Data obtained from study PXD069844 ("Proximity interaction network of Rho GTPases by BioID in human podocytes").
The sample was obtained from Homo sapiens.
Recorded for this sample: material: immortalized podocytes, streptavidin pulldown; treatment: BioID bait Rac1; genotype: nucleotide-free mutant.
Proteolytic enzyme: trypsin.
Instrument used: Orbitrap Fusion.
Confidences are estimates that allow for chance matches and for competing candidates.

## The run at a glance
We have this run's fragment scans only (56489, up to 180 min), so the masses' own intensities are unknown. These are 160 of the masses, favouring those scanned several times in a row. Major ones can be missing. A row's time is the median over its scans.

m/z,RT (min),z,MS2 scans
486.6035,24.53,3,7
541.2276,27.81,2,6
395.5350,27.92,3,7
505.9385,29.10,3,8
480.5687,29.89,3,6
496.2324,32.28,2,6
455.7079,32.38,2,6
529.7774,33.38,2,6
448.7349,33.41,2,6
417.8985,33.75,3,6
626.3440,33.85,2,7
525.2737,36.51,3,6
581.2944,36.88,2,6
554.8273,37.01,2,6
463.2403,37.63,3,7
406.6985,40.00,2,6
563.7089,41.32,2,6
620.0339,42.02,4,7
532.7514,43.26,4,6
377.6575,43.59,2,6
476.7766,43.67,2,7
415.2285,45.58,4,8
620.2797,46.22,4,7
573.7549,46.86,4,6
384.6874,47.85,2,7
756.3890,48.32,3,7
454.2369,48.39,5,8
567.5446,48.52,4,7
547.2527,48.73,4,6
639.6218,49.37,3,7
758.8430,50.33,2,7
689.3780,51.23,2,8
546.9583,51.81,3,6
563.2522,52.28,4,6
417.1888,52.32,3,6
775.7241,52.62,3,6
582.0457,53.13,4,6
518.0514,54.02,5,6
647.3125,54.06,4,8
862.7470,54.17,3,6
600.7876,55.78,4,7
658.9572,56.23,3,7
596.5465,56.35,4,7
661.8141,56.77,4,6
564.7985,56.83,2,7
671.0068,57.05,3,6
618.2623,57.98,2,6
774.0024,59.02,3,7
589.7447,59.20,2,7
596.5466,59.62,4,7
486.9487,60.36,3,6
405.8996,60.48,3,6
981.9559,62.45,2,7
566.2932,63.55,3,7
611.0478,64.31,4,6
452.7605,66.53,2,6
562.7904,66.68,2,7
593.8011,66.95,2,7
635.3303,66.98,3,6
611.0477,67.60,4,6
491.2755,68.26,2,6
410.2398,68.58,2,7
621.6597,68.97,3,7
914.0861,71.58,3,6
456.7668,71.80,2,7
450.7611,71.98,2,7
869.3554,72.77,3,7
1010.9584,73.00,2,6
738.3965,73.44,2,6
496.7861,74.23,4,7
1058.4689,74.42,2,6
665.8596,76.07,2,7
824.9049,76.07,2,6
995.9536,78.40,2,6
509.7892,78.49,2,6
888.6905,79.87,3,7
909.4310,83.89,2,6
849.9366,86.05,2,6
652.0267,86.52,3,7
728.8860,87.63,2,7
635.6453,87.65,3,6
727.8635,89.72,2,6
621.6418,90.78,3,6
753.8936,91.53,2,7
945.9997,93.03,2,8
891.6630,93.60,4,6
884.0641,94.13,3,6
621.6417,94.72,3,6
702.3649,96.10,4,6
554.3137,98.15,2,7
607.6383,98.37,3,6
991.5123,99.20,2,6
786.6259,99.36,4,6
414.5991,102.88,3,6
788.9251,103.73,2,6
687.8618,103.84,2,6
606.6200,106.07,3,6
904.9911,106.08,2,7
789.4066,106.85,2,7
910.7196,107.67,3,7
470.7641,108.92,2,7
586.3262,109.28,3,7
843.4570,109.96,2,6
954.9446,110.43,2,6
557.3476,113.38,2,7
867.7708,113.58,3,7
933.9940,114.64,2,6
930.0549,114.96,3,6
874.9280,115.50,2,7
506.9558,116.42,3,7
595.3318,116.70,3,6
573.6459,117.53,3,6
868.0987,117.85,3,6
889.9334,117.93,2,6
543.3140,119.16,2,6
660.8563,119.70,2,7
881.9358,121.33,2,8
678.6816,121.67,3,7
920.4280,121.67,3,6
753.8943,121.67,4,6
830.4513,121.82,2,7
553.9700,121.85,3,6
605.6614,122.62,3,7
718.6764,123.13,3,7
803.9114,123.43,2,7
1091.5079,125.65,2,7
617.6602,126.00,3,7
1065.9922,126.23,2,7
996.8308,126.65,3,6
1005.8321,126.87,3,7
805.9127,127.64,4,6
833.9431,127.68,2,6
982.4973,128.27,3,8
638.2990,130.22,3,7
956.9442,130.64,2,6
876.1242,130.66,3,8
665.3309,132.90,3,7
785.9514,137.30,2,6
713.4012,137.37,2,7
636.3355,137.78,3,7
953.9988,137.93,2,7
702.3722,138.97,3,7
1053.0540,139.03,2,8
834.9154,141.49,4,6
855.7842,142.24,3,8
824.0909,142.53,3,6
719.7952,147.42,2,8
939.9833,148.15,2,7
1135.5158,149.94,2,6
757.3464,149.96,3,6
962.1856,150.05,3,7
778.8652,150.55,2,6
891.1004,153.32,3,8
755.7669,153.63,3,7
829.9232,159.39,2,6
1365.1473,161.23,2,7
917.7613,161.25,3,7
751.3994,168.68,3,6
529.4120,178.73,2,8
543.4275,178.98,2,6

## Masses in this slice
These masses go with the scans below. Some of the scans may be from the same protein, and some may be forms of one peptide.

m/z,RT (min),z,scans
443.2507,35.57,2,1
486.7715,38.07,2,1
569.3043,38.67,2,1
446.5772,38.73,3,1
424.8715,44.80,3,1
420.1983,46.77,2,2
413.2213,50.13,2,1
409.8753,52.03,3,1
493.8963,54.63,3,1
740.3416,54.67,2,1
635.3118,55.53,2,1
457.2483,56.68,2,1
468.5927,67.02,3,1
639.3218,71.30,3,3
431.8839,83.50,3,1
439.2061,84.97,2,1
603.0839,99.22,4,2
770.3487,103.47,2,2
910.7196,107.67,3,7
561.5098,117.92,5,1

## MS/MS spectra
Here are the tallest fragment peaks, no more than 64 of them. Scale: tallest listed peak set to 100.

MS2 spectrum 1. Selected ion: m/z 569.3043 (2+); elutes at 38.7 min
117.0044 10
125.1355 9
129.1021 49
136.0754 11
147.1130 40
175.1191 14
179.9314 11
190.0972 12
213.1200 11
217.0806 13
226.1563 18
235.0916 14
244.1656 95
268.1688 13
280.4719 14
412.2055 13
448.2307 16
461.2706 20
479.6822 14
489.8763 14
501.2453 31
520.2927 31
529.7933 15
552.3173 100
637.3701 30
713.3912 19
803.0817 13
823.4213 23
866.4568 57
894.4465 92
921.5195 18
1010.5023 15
Putative peptide: SEQRPPQAPK (0.99)
Interpreted peaks: 147.1130 is y(1), 244.1656 is y(2), 637.3701 is y(6), 921.5195 is y(8), 461.2706 is y(8)++, 217.0806 is b(2), 501.2453 is b(4), 823.4213 is b(7), 412.2055 is b(7)++, 894.4465 is b(8), 129.1021 is y(1)-H2O, 226.1563 is y(2)-H2O

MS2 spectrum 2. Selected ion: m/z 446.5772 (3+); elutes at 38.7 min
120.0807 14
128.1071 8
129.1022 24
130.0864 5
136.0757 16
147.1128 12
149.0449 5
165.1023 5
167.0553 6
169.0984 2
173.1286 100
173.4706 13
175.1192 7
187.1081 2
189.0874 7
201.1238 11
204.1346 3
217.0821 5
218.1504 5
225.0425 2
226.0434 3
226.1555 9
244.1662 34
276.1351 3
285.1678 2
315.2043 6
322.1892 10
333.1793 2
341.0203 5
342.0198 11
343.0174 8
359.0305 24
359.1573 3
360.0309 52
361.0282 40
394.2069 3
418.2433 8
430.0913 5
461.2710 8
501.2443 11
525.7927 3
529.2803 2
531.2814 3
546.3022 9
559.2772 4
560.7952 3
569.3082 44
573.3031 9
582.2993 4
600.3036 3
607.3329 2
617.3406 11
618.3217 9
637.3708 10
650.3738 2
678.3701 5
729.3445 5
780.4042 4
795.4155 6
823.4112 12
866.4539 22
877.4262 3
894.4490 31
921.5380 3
Compared with scan 1, this peptide measures about 200.12 Da heavier. Recurring here: scan 1's y(1), y(2), y(6), y(8) and y(8)++.
Putative peptide: SISEQRPPQAPK (0.99)
Interpreted peaks: 147.1128 is y(1), 244.1662 is y(2), 315.2043 is y(3), 637.3708 is y(6), 921.5380 is y(8), 461.2710 is y(8)++, 525.7927 is y(9)++, 569.3082 is y(10)++, 201.1238 is b(2), 129.1022 is y(1)-H2O, 130.0864 is y(1)-NH3, 226.1555 is y(2)-H2O, 560.7952 is y(10)-NH3++, 617.3406 is y(11)-NH3++, 780.4042 is b(7)-H2O, 173.1286 is a(2), 501.2443 is internal-SEQR

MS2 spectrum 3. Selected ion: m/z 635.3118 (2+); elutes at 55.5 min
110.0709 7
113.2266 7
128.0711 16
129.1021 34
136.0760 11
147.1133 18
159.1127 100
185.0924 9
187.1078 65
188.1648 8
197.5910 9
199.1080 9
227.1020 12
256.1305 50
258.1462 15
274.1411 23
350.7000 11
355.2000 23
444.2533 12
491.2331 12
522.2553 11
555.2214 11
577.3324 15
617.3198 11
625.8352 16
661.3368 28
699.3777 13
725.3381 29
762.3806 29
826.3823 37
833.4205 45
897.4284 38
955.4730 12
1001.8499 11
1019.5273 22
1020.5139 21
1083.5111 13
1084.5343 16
Putative peptide: SVSVATGLNM[Oxidation]M[Oxidation]K (0.99)
Interpreted peaks: 147.1133 is y(1), 555.2214 is y(4), 725.3381 is y(6), 826.3823 is y(7), 897.4284 is y(8), 1083.5111 is y(10), 187.1078 is b(2), 274.1411 is b(3), 444.2533 is b(5), 129.1021 is y(1)-H2O, 491.2331 is y(4)-CH4SO, 661.3368 is y(6)-CH4SO, 762.3806 is y(7)-CH4SO, 833.4205 is y(8)-CH4SO, 1019.5273 is y(10)-CH4SO, 256.1305 is b(3)-H2O, 355.2000 is b(4)-H2O, 159.1127 is a(2), 258.1462 is internal-SVA

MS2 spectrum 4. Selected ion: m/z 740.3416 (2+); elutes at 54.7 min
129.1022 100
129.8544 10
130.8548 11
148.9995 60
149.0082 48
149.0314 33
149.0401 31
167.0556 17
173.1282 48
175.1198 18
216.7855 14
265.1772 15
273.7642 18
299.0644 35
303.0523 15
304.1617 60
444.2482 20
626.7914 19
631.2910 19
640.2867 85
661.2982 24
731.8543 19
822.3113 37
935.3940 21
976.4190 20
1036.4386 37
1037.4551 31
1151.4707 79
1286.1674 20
Putative peptide: SIKDTIC[Carboxymethyl]NQDER (0.99)
Interpreted peaks: 175.1198 is y(1), 304.1617 is y(2), 661.2982 is y(5), 822.3113 is y(6), 935.3940 is y(7), 1036.4386 is y(8), 1151.4707 is y(9), 640.2867 is y(10)++, 444.2482 is b(4), 173.1282 is a(2)

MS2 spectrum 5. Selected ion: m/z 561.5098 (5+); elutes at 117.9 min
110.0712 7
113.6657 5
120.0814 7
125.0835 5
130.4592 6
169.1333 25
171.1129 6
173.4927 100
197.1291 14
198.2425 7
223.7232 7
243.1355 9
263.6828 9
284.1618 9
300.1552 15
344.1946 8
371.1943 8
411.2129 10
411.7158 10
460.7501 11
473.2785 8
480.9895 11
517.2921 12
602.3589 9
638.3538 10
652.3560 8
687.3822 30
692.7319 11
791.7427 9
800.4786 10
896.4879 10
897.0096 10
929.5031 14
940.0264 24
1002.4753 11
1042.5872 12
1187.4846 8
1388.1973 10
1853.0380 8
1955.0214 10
Putative peptide: IGEIATGSPVSTELGHVLIEISSTHKK (0.90)
Interpreted peaks: 687.3822 is y(6), 344.1946 is y(6)++, 929.5031 is y(8), 1042.5872 is y(9), 896.4879 is y(16)++, 940.0264 is y(17)++, 171.1129 is b(2), 300.1552 is b(3), 284.1618 is internal-SPV, 371.1943 is internal-GEIA, 110.0712 is immonium H

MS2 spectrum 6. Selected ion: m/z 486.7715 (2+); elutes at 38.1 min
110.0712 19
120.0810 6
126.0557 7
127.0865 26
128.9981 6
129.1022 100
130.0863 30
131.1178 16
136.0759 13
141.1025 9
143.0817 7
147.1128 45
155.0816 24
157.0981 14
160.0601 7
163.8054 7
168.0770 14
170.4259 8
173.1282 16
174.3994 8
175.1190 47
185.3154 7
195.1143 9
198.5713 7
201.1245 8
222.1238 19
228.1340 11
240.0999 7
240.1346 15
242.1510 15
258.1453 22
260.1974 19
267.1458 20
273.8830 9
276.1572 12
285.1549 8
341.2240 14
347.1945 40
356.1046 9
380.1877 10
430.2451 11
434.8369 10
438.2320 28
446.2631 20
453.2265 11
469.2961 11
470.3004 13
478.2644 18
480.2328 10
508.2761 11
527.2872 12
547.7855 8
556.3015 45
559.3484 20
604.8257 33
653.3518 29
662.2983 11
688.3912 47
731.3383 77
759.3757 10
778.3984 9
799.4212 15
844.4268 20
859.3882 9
Putative peptide: [Formyl]-KQEIVAEK (0.90)
Interpreted peaks: 147.1128 is y(1), 276.1572 is y(2), 347.1945 is y(3), 446.2631 is y(4), 559.3484 is y(5), 688.3912 is y(6), 157.0981 is b(1), 285.1549 is b(2), 527.2872 is b(4), 130.0863 is y(1)-NH3, 258.1453 is y(2)-H2O, 799.4212 is y(7)-NH3, 267.1458 is b(2)-H2O, 129.1022 is a(1), 478.2644 is p-NH3++

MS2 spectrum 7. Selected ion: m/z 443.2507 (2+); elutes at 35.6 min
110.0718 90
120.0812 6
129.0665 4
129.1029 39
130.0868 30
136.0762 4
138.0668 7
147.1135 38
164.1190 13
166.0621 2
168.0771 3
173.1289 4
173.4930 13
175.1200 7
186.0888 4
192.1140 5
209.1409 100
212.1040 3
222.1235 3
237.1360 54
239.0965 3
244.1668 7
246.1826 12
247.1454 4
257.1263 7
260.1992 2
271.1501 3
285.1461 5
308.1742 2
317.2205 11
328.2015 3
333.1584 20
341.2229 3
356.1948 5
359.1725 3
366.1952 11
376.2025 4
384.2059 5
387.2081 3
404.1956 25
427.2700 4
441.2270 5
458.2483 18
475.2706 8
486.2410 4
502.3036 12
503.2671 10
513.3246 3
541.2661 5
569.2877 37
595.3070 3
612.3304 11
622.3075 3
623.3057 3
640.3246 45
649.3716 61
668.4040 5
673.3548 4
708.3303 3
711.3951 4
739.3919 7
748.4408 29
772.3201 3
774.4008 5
Putative peptide: HVFGQAVK (0.99)
Interpreted peaks: 147.1135 is y(1), 246.1826 is y(2), 317.2205 is y(3), 502.3036 is y(5), 649.3716 is y(6), 748.4408 is y(7), 237.1360 is b(2), 384.2059 is b(3), 441.2270 is b(4), 569.2877 is b(5), 285.1461 is b(5)++, 640.3246 is b(6), 739.3919 is b(7), 129.1029 is y(1)-H2O, 130.0868 is y(1)-NH3, 427.2700 is y(4)-H2O, 366.1952 is b(3)-H2O, 622.3075 is b(6)-H2O, 209.1409 is a(2), 612.3304 is a(6), 711.3951 is a(7), 186.0888 is internal-GQ, 247.1454 is internal-VF, 257.1263 is internal-GQA, 333.1584 is internal-FGQ, 356.1948 is internal-GQAV, 404.1956 is internal-FGQA, 110.0718 is immonium H, 120.0812 is immonium F

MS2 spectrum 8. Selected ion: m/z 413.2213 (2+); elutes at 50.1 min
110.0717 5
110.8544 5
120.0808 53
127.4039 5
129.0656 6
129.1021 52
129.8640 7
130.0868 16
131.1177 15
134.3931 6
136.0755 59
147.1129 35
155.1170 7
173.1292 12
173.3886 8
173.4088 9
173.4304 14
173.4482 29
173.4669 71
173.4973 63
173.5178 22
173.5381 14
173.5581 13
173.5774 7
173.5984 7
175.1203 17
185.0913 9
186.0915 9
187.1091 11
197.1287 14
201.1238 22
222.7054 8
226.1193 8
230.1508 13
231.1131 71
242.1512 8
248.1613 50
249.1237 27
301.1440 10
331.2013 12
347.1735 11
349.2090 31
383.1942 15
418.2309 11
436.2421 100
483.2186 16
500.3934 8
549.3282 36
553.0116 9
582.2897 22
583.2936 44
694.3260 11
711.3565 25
Putative peptide: EFLSTTK (0.90)
Interpreted peaks: 147.1129 is y(1), 248.1613 is y(2), 349.2090 is y(3), 436.2421 is y(4), 549.3282 is y(5), 129.1021 is y(1)-H2O, 130.0868 is y(1)-NH3, 230.1508 is y(2)-H2O, 331.2013 is y(3)-H2O, 418.2309 is y(4)-H2O, 249.1237 is a(2), 120.0808 is immonium F

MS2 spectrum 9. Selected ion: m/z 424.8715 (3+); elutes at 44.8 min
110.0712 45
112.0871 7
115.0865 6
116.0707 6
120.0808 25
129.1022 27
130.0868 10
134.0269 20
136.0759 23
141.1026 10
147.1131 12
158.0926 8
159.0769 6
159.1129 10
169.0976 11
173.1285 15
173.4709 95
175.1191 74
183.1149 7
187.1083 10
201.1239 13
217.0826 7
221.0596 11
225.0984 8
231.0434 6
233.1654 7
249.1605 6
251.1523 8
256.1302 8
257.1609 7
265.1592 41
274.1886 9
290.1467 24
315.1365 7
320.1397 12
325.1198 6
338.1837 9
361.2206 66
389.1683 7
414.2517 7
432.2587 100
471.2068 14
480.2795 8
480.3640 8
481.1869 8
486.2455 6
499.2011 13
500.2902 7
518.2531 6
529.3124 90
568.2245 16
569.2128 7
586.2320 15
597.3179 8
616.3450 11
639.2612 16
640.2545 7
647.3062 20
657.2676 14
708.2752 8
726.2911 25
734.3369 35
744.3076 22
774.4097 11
Putative peptide: C[Carboxymethyl]SLHSASPASVR (0.99)
Interpreted peaks: 175.1191 is y(1), 274.1886 is y(2), 361.2206 is y(3), 432.2587 is y(4), 529.3124 is y(5), 265.1592 is y(5)++, 616.3450 is y(6), 774.4097 is y(8), 499.2011 is b(4), 586.2320 is b(5), 657.2676 is b(6), 744.3076 is b(7), 158.0926 is y(1)-NH3, 257.1609 is y(2)-NH3, 414.2517 is y(4)-H2O, 231.0434 is b(2)-H2O, 481.1869 is b(4)-H2O, 568.2245 is b(5)-H2O, 639.2612 is b(6)-H2O, 726.2911 is b(7)-H2O, 134.0269 is a(1), 221.0596 is a(2), 471.2068 is a(4), 141.1026 is internal-PA-CO, 159.0769 is internal-SA, 159.1129 is internal-SV-CO, 169.0976 is internal-PA, 173.1285 is internal-SL-CO, 183.1149 is internal-SL-H2O, 187.1083 is internal-SV, 201.1239 is internal-SL, 225.0984 is internal-HS, 251.1523 is internal-LH, 256.1302 is internal-ASP, 338.1837 is internal-SLH, 110.0712 is immonium H, 112.0871 is immonium R-NH3

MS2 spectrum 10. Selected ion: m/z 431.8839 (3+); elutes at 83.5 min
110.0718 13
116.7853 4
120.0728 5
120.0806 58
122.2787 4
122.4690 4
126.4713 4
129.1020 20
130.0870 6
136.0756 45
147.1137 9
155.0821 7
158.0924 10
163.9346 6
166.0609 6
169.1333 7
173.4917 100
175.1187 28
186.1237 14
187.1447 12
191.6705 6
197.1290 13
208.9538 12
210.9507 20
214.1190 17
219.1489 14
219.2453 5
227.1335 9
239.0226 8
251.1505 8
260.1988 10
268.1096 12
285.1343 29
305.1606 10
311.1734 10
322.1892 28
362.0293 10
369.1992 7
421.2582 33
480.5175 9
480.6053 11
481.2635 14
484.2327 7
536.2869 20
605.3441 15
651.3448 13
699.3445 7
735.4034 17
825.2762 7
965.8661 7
Putative peptide: FHPVNYDVFR (0.99)
Interpreted peaks: 175.1187 is y(1), 322.1892 is y(2), 421.2582 is y(3), 536.2869 is y(4), 699.3445 is y(5), 285.1343 is b(2), 481.2635 is b(4), 158.0924 is y(1)-NH3, 305.1606 is y(2)-NH3, 311.1734 is internal-PVN, 110.0718 is immonium H, 120.0806 is immonium F, 136.0756 is immonium Y

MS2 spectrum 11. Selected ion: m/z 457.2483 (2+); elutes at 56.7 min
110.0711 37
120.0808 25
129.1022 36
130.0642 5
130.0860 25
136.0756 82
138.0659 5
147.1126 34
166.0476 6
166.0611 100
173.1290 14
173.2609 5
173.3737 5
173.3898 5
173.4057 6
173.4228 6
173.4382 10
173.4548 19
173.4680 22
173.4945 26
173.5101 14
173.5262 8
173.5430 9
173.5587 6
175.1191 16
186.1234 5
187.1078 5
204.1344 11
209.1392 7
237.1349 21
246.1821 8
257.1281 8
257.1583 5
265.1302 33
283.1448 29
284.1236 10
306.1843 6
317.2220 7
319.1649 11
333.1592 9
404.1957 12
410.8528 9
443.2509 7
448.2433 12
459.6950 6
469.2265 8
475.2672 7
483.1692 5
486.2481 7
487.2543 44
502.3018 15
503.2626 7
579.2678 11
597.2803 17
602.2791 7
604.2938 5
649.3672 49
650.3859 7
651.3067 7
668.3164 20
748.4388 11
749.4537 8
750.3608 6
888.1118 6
Against scan 7, this peptide measures about 28.00 Da heavier. The peaks in common include that scan's y(1), y(2), y(3), y(5), y(6) and y(7). Shifted by that mass: scan 7's b(2) to 265.1302, b(4) to 469.2265, b(5) to 597.2803, b(6) to 668.3164.
Putative peptide: [Formyl]-HVFGQAVK (0.90)
Interpreted peaks: 147.1126 is y(1), 246.1821 is y(2), 317.2220 is y(3), 502.3018 is y(5), 649.3672 is y(6), 748.4388 is y(7), 166.0611 is b(1), 265.1302 is b(2), 469.2265 is b(4), 597.2803 is b(5), 668.3164 is b(6), 129.1022 is y(1)-H2O, 130.0860 is y(1)-NH3, 579.2678 is b(5)-H2O, 750.3608 is b(7)-NH3, 138.0659 is a(1), 237.1349 is a(2), 448.2433 is p-H2O++, 333.1592 is internal-FGQ, 404.1957 is internal-FGQA, 110.0711 is immonium H, 120.0808 is immonium F

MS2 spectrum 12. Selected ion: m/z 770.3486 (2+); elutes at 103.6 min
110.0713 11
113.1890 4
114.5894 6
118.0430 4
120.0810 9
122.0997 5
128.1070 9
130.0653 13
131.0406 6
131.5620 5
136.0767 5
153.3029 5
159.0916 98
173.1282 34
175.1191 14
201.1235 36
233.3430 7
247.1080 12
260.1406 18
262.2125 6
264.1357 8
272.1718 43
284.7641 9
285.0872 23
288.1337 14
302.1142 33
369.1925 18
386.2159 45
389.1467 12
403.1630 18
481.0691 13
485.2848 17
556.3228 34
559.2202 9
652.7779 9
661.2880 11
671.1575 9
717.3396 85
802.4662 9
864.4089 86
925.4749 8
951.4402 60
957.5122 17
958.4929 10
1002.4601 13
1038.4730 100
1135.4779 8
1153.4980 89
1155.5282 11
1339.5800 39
Putative peptide: VTWDSSFC[Carboxymethyl]AVNPR (0.99)
Interpreted peaks: 175.1191 is y(1), 272.1718 is y(2), 386.2159 is y(3), 485.2848 is y(4), 556.3228 is y(5), 717.3396 is y(6), 864.4089 is y(7), 951.4402 is y(8), 1038.4730 is y(9), 1153.4980 is y(10), 1339.5800 is y(11), 201.1235 is b(2), 1135.4779 is y(10)-H2O, 661.2880 is y(11)-H2O++, 369.1925 is b(3)-H2O, 173.1282 is a(2), 260.1406 is internal-TW-CO, 288.1337 is internal-TW, 302.1142 is internal-WD, 389.1467 is internal-WDS, 403.1630 is internal-TWD, 120.0810 is immonium F, 159.0916 is immonium W

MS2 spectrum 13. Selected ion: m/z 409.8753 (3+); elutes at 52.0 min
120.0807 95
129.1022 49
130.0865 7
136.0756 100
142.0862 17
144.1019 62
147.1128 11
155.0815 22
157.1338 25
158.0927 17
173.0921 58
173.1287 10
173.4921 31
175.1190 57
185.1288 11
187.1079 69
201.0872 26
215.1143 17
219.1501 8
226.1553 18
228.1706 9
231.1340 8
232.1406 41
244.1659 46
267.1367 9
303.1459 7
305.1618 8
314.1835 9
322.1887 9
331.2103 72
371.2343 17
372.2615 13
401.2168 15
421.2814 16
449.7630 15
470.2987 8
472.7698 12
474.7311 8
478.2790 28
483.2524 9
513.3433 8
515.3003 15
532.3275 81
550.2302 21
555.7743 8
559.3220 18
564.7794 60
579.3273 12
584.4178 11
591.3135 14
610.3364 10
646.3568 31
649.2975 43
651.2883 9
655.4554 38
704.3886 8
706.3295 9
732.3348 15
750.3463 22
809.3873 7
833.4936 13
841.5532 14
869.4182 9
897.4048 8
Putative peptide: VYRDDTFVGR (0.99)
Interpreted peaks: 175.1190 is y(1), 232.1406 is y(2), 331.2103 is y(3), 478.2790 is y(4), 579.3273 is y(5), 809.3873 is y(7), 483.2524 is y(8)++, 564.7794 is y(9)++, 649.2975 is b(5), 750.3463 is b(6), 897.4048 is b(7), 158.0927 is y(1)-NH3, 215.1143 is y(2)-NH3, 314.1835 is y(3)-NH3, 474.7311 is y(8)-NH3++, 555.7743 is y(9)-H2O++, 732.3348 is b(6)-H2O, 869.4182 is a(7), 550.2302 is internal-YRDD, 120.0807 is immonium F, 136.0756 is immonium Y

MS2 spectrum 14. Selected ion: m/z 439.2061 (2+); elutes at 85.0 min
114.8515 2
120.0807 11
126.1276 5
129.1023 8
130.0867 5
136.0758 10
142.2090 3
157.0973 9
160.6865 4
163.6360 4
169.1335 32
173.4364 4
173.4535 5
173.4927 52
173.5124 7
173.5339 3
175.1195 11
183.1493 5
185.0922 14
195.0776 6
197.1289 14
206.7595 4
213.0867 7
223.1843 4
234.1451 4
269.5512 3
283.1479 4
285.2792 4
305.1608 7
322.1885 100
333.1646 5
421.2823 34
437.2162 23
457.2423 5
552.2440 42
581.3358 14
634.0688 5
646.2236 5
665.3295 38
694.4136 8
Putative peptide: PDDLDFR (0.80)
Interpreted peaks: 175.1195 is y(1), 322.1885 is y(2), 437.2162 is y(3), 665.3295 is y(5), 333.1646 is y(5)++, 213.0867 is b(2), 305.1608 is y(2)-NH3, 195.0776 is b(2)-H2O, 185.0922 is a(2), 120.0807 is immonium F

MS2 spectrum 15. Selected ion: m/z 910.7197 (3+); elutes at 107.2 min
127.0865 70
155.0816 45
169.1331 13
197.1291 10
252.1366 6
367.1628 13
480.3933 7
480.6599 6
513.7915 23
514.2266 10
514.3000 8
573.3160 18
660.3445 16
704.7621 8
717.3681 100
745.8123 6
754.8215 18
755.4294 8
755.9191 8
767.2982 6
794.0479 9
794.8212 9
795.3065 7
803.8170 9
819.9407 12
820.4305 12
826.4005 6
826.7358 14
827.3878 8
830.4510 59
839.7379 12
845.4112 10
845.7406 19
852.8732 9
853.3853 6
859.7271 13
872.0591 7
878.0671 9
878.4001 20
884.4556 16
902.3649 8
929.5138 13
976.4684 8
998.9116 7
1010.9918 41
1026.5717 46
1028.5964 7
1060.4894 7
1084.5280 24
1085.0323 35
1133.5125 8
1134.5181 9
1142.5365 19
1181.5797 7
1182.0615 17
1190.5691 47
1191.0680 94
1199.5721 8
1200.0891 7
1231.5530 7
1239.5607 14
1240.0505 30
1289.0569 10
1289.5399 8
Putative peptide: not identified

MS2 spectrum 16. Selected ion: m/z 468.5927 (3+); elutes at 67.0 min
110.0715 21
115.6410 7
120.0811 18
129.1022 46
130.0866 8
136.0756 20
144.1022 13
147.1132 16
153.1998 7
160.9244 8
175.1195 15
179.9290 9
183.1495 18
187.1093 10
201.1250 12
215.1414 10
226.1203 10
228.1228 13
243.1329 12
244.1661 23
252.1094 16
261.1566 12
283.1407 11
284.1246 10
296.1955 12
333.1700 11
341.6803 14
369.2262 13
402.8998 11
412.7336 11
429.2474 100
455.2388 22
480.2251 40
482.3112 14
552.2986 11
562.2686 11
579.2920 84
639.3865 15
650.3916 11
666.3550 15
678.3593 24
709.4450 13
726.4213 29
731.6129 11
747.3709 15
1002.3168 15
Putative peptide: HNLDVVSPIPANK (0.99)
Interpreted peaks: 147.1132 is y(1), 261.1566 is y(2), 429.2474 is y(4), 639.3865 is y(6), 726.4213 is y(7), 252.1094 is b(2), 480.2251 is b(4), 579.2920 is b(5), 678.3593 is b(6), 129.1022 is y(1)-H2O, 130.0866 is y(1)-NH3, 562.2686 is b(5)-NH3, 187.1093 is internal-VS, 283.1407 is internal-PAN, 110.0715 is immonium H

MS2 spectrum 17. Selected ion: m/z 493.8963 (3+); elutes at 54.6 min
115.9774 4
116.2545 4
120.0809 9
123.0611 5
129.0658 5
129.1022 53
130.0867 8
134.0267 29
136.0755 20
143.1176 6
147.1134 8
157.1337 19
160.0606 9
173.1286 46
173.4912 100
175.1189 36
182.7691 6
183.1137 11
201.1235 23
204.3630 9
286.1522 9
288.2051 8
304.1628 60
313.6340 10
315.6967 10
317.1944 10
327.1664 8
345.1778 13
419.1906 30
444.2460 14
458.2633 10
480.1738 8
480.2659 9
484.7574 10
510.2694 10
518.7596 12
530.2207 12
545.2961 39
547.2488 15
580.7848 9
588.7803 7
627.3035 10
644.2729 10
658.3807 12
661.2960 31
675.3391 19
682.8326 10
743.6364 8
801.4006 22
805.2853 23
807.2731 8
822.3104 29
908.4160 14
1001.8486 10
The same neutral mass as scan 4, in a different charge state and at about the same time. Shared peaks include that scan's b(4), y(1), y(2), y(5) and y(6).
Putative peptide: SIKDTIC[Carboxymethyl]NQDER (0.99)
Interpreted peaks: 175.1189 is y(1), 304.1628 is y(2), 419.1906 is y(3), 547.2488 is y(4), 661.2960 is y(5), 822.3104 is y(6), 201.1235 is b(2), 444.2460 is b(4), 545.2961 is b(5), 658.3807 is b(6), 286.1522 is y(2)-H2O, 530.2207 is y(4)-NH3, 644.2729 is y(5)-NH3, 805.2853 is y(6)-NH3, 183.1137 is b(2)-H2O, 173.1286 is a(2), 327.1664 is internal-KDT-H2O, 345.1778 is internal-KDT, 458.2633 is internal-IKDT

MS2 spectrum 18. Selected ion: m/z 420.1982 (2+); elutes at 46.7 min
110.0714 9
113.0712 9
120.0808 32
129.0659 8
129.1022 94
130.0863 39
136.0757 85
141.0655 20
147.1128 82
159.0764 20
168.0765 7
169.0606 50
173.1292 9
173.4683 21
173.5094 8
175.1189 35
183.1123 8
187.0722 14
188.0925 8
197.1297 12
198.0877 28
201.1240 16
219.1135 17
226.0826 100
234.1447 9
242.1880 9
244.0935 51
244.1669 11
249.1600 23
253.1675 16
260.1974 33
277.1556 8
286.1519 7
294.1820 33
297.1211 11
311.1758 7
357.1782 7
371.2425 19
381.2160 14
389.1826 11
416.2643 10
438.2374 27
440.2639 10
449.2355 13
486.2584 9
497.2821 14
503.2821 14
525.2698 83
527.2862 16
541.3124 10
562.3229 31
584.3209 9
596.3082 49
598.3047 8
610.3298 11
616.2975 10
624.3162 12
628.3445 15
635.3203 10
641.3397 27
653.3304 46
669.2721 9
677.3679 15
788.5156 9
Putative peptide: QDFTNSK (0.85)
Interpreted peaks: 147.1128 is y(1), 234.1447 is y(2), 449.2355 is y(4), 596.3082 is y(5), 244.0935 is b(2), 129.1022 is y(1)-H2O, 130.0863 is y(1)-NH3, 226.0826 is b(2)-H2O, 120.0808 is immonium F

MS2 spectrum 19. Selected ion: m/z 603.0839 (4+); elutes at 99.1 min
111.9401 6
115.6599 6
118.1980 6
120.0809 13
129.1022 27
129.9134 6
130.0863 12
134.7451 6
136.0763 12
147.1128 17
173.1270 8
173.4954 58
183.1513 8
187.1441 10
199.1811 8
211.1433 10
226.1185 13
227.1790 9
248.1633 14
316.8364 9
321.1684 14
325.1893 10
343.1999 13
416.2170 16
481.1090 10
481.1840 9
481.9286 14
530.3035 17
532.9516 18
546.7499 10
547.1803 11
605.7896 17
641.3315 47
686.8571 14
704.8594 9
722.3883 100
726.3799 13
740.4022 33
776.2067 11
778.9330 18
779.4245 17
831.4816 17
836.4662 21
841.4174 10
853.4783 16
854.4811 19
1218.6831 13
Putative peptide: KESAPQVLLPEEEKIIVEETK (0.90)
Interpreted peaks: 147.1128 is y(1), 248.1633 is y(2), 831.4816 is y(7), 722.3883 is y(12)++, 481.9286 is y(12)+++, 778.9330 is y(13)++, 416.2170 is b(4), 641.3315 is b(6), 321.1684 is b(6)++, 740.4022 is b(7), 853.4783 is b(8), 129.1022 is y(1)-H2O, 130.0863 is y(1)-NH3, 836.4662 is b(8)-NH3, 199.1811 is internal-LL-CO, 226.1185 is internal-PQ, 227.1790 is internal-LL, 325.1893 is internal-PQV

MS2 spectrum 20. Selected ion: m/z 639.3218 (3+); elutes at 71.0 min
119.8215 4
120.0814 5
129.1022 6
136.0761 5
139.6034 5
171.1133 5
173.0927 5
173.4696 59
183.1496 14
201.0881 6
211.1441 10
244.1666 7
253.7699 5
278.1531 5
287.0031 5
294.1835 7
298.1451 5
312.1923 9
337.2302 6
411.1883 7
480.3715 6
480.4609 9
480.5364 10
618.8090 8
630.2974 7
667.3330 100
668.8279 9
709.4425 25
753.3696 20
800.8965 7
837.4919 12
Putative peptide: AEPLTAPPTN[Deamidated]GLPHTQDR (0.40)
Interpreted peaks: 753.3696 is y(6), 618.8090 is y(11)++, 667.3330 is y(12)++, 201.0881 is b(2), 298.1451 is b(3), 173.0927 is a(2), 294.1835 is internal-PLT-H2O, 312.1923 is internal-PLT, 411.1883 is internal-PPTN[Deamidated]

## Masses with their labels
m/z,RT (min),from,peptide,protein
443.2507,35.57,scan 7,HVFGQAVK,CORO1C
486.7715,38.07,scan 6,[Formyl]-KQEIVAEK,CORO1C
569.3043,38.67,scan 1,SEQRPPQAPK,NHSL3
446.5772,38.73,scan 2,SISEQRPPQAPK,NHSL3
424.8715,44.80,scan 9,C[Carboxymethyl]SLHSASPASVR,NHSL3
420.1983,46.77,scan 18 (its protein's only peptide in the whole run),QDFTNSK,MAML1 (rests on one peptide)
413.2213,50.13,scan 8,EFLSTTK,ARHGAP5
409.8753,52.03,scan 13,VYRDDTFVGR,NHSL3
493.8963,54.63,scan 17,SIKDTIC[Carboxymethyl]NQDER,CORO1C
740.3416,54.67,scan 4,SIKDTIC[Carboxymethyl]NQDER,CORO1C
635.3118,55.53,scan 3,SVSVATGLNM[Oxidation]M[Oxidation]K,BAIAP2L1
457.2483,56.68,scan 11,[Formyl]-HVFGQAVK,CORO1C
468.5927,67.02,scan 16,HNLDVVSPIPANK,ARHGAP5
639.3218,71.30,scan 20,AEPLTAPPTN[Deamidated]GLPHTQDR (only a guess),"NHSL3, if the peptide is right"
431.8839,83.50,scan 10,FHPVNYDVFR,ARHGAP5
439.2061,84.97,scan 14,PDDLDFR (uncertain),"DIAPH3, if the peptide is right"
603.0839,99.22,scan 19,KESAPQVLLPEEEKIIVEETK,ARHGEF7 (or a close relative)
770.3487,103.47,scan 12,VTWDSSFC[Carboxymethyl]AVNPR,CORO1C
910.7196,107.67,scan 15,unknown,-
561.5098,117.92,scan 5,IGEIATGSPVSTELGHVLIEISSTHKK,BAIAP2L1

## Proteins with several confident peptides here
- Scans 1, 2, 9 and 13: 4 peptides of NHS-like protein 3 (NHSL3, Q9P206). These scans cover residues 240-249, 321-332 and 946-957 of its 1035 residues. Scan 20 may belong here too.
- Scans 3 and 5: 2 peptides of BAR/IMD domain-containing adapter protein 2-like 1 (BAIAP2L1, Q9UHR4). These scans cover residues 58-84 and 329-340 of its 511 residues.
- Scans 4, 6, 7, 11, 12 and 17: 4 peptides of Coronin-1C (CORO1C, Q9ULV4). These scans cover residues 12-19, 32-44, 205-212 and 450-461 of its 474 residues.
- Scans 8, 10 and 16: 3 peptides of Rho GTPase-activating protein 5 (ARHGAP5, Q13017). These scans cover residues 759-771, 1377-1386 and 1426-1432 of its 1502 residues.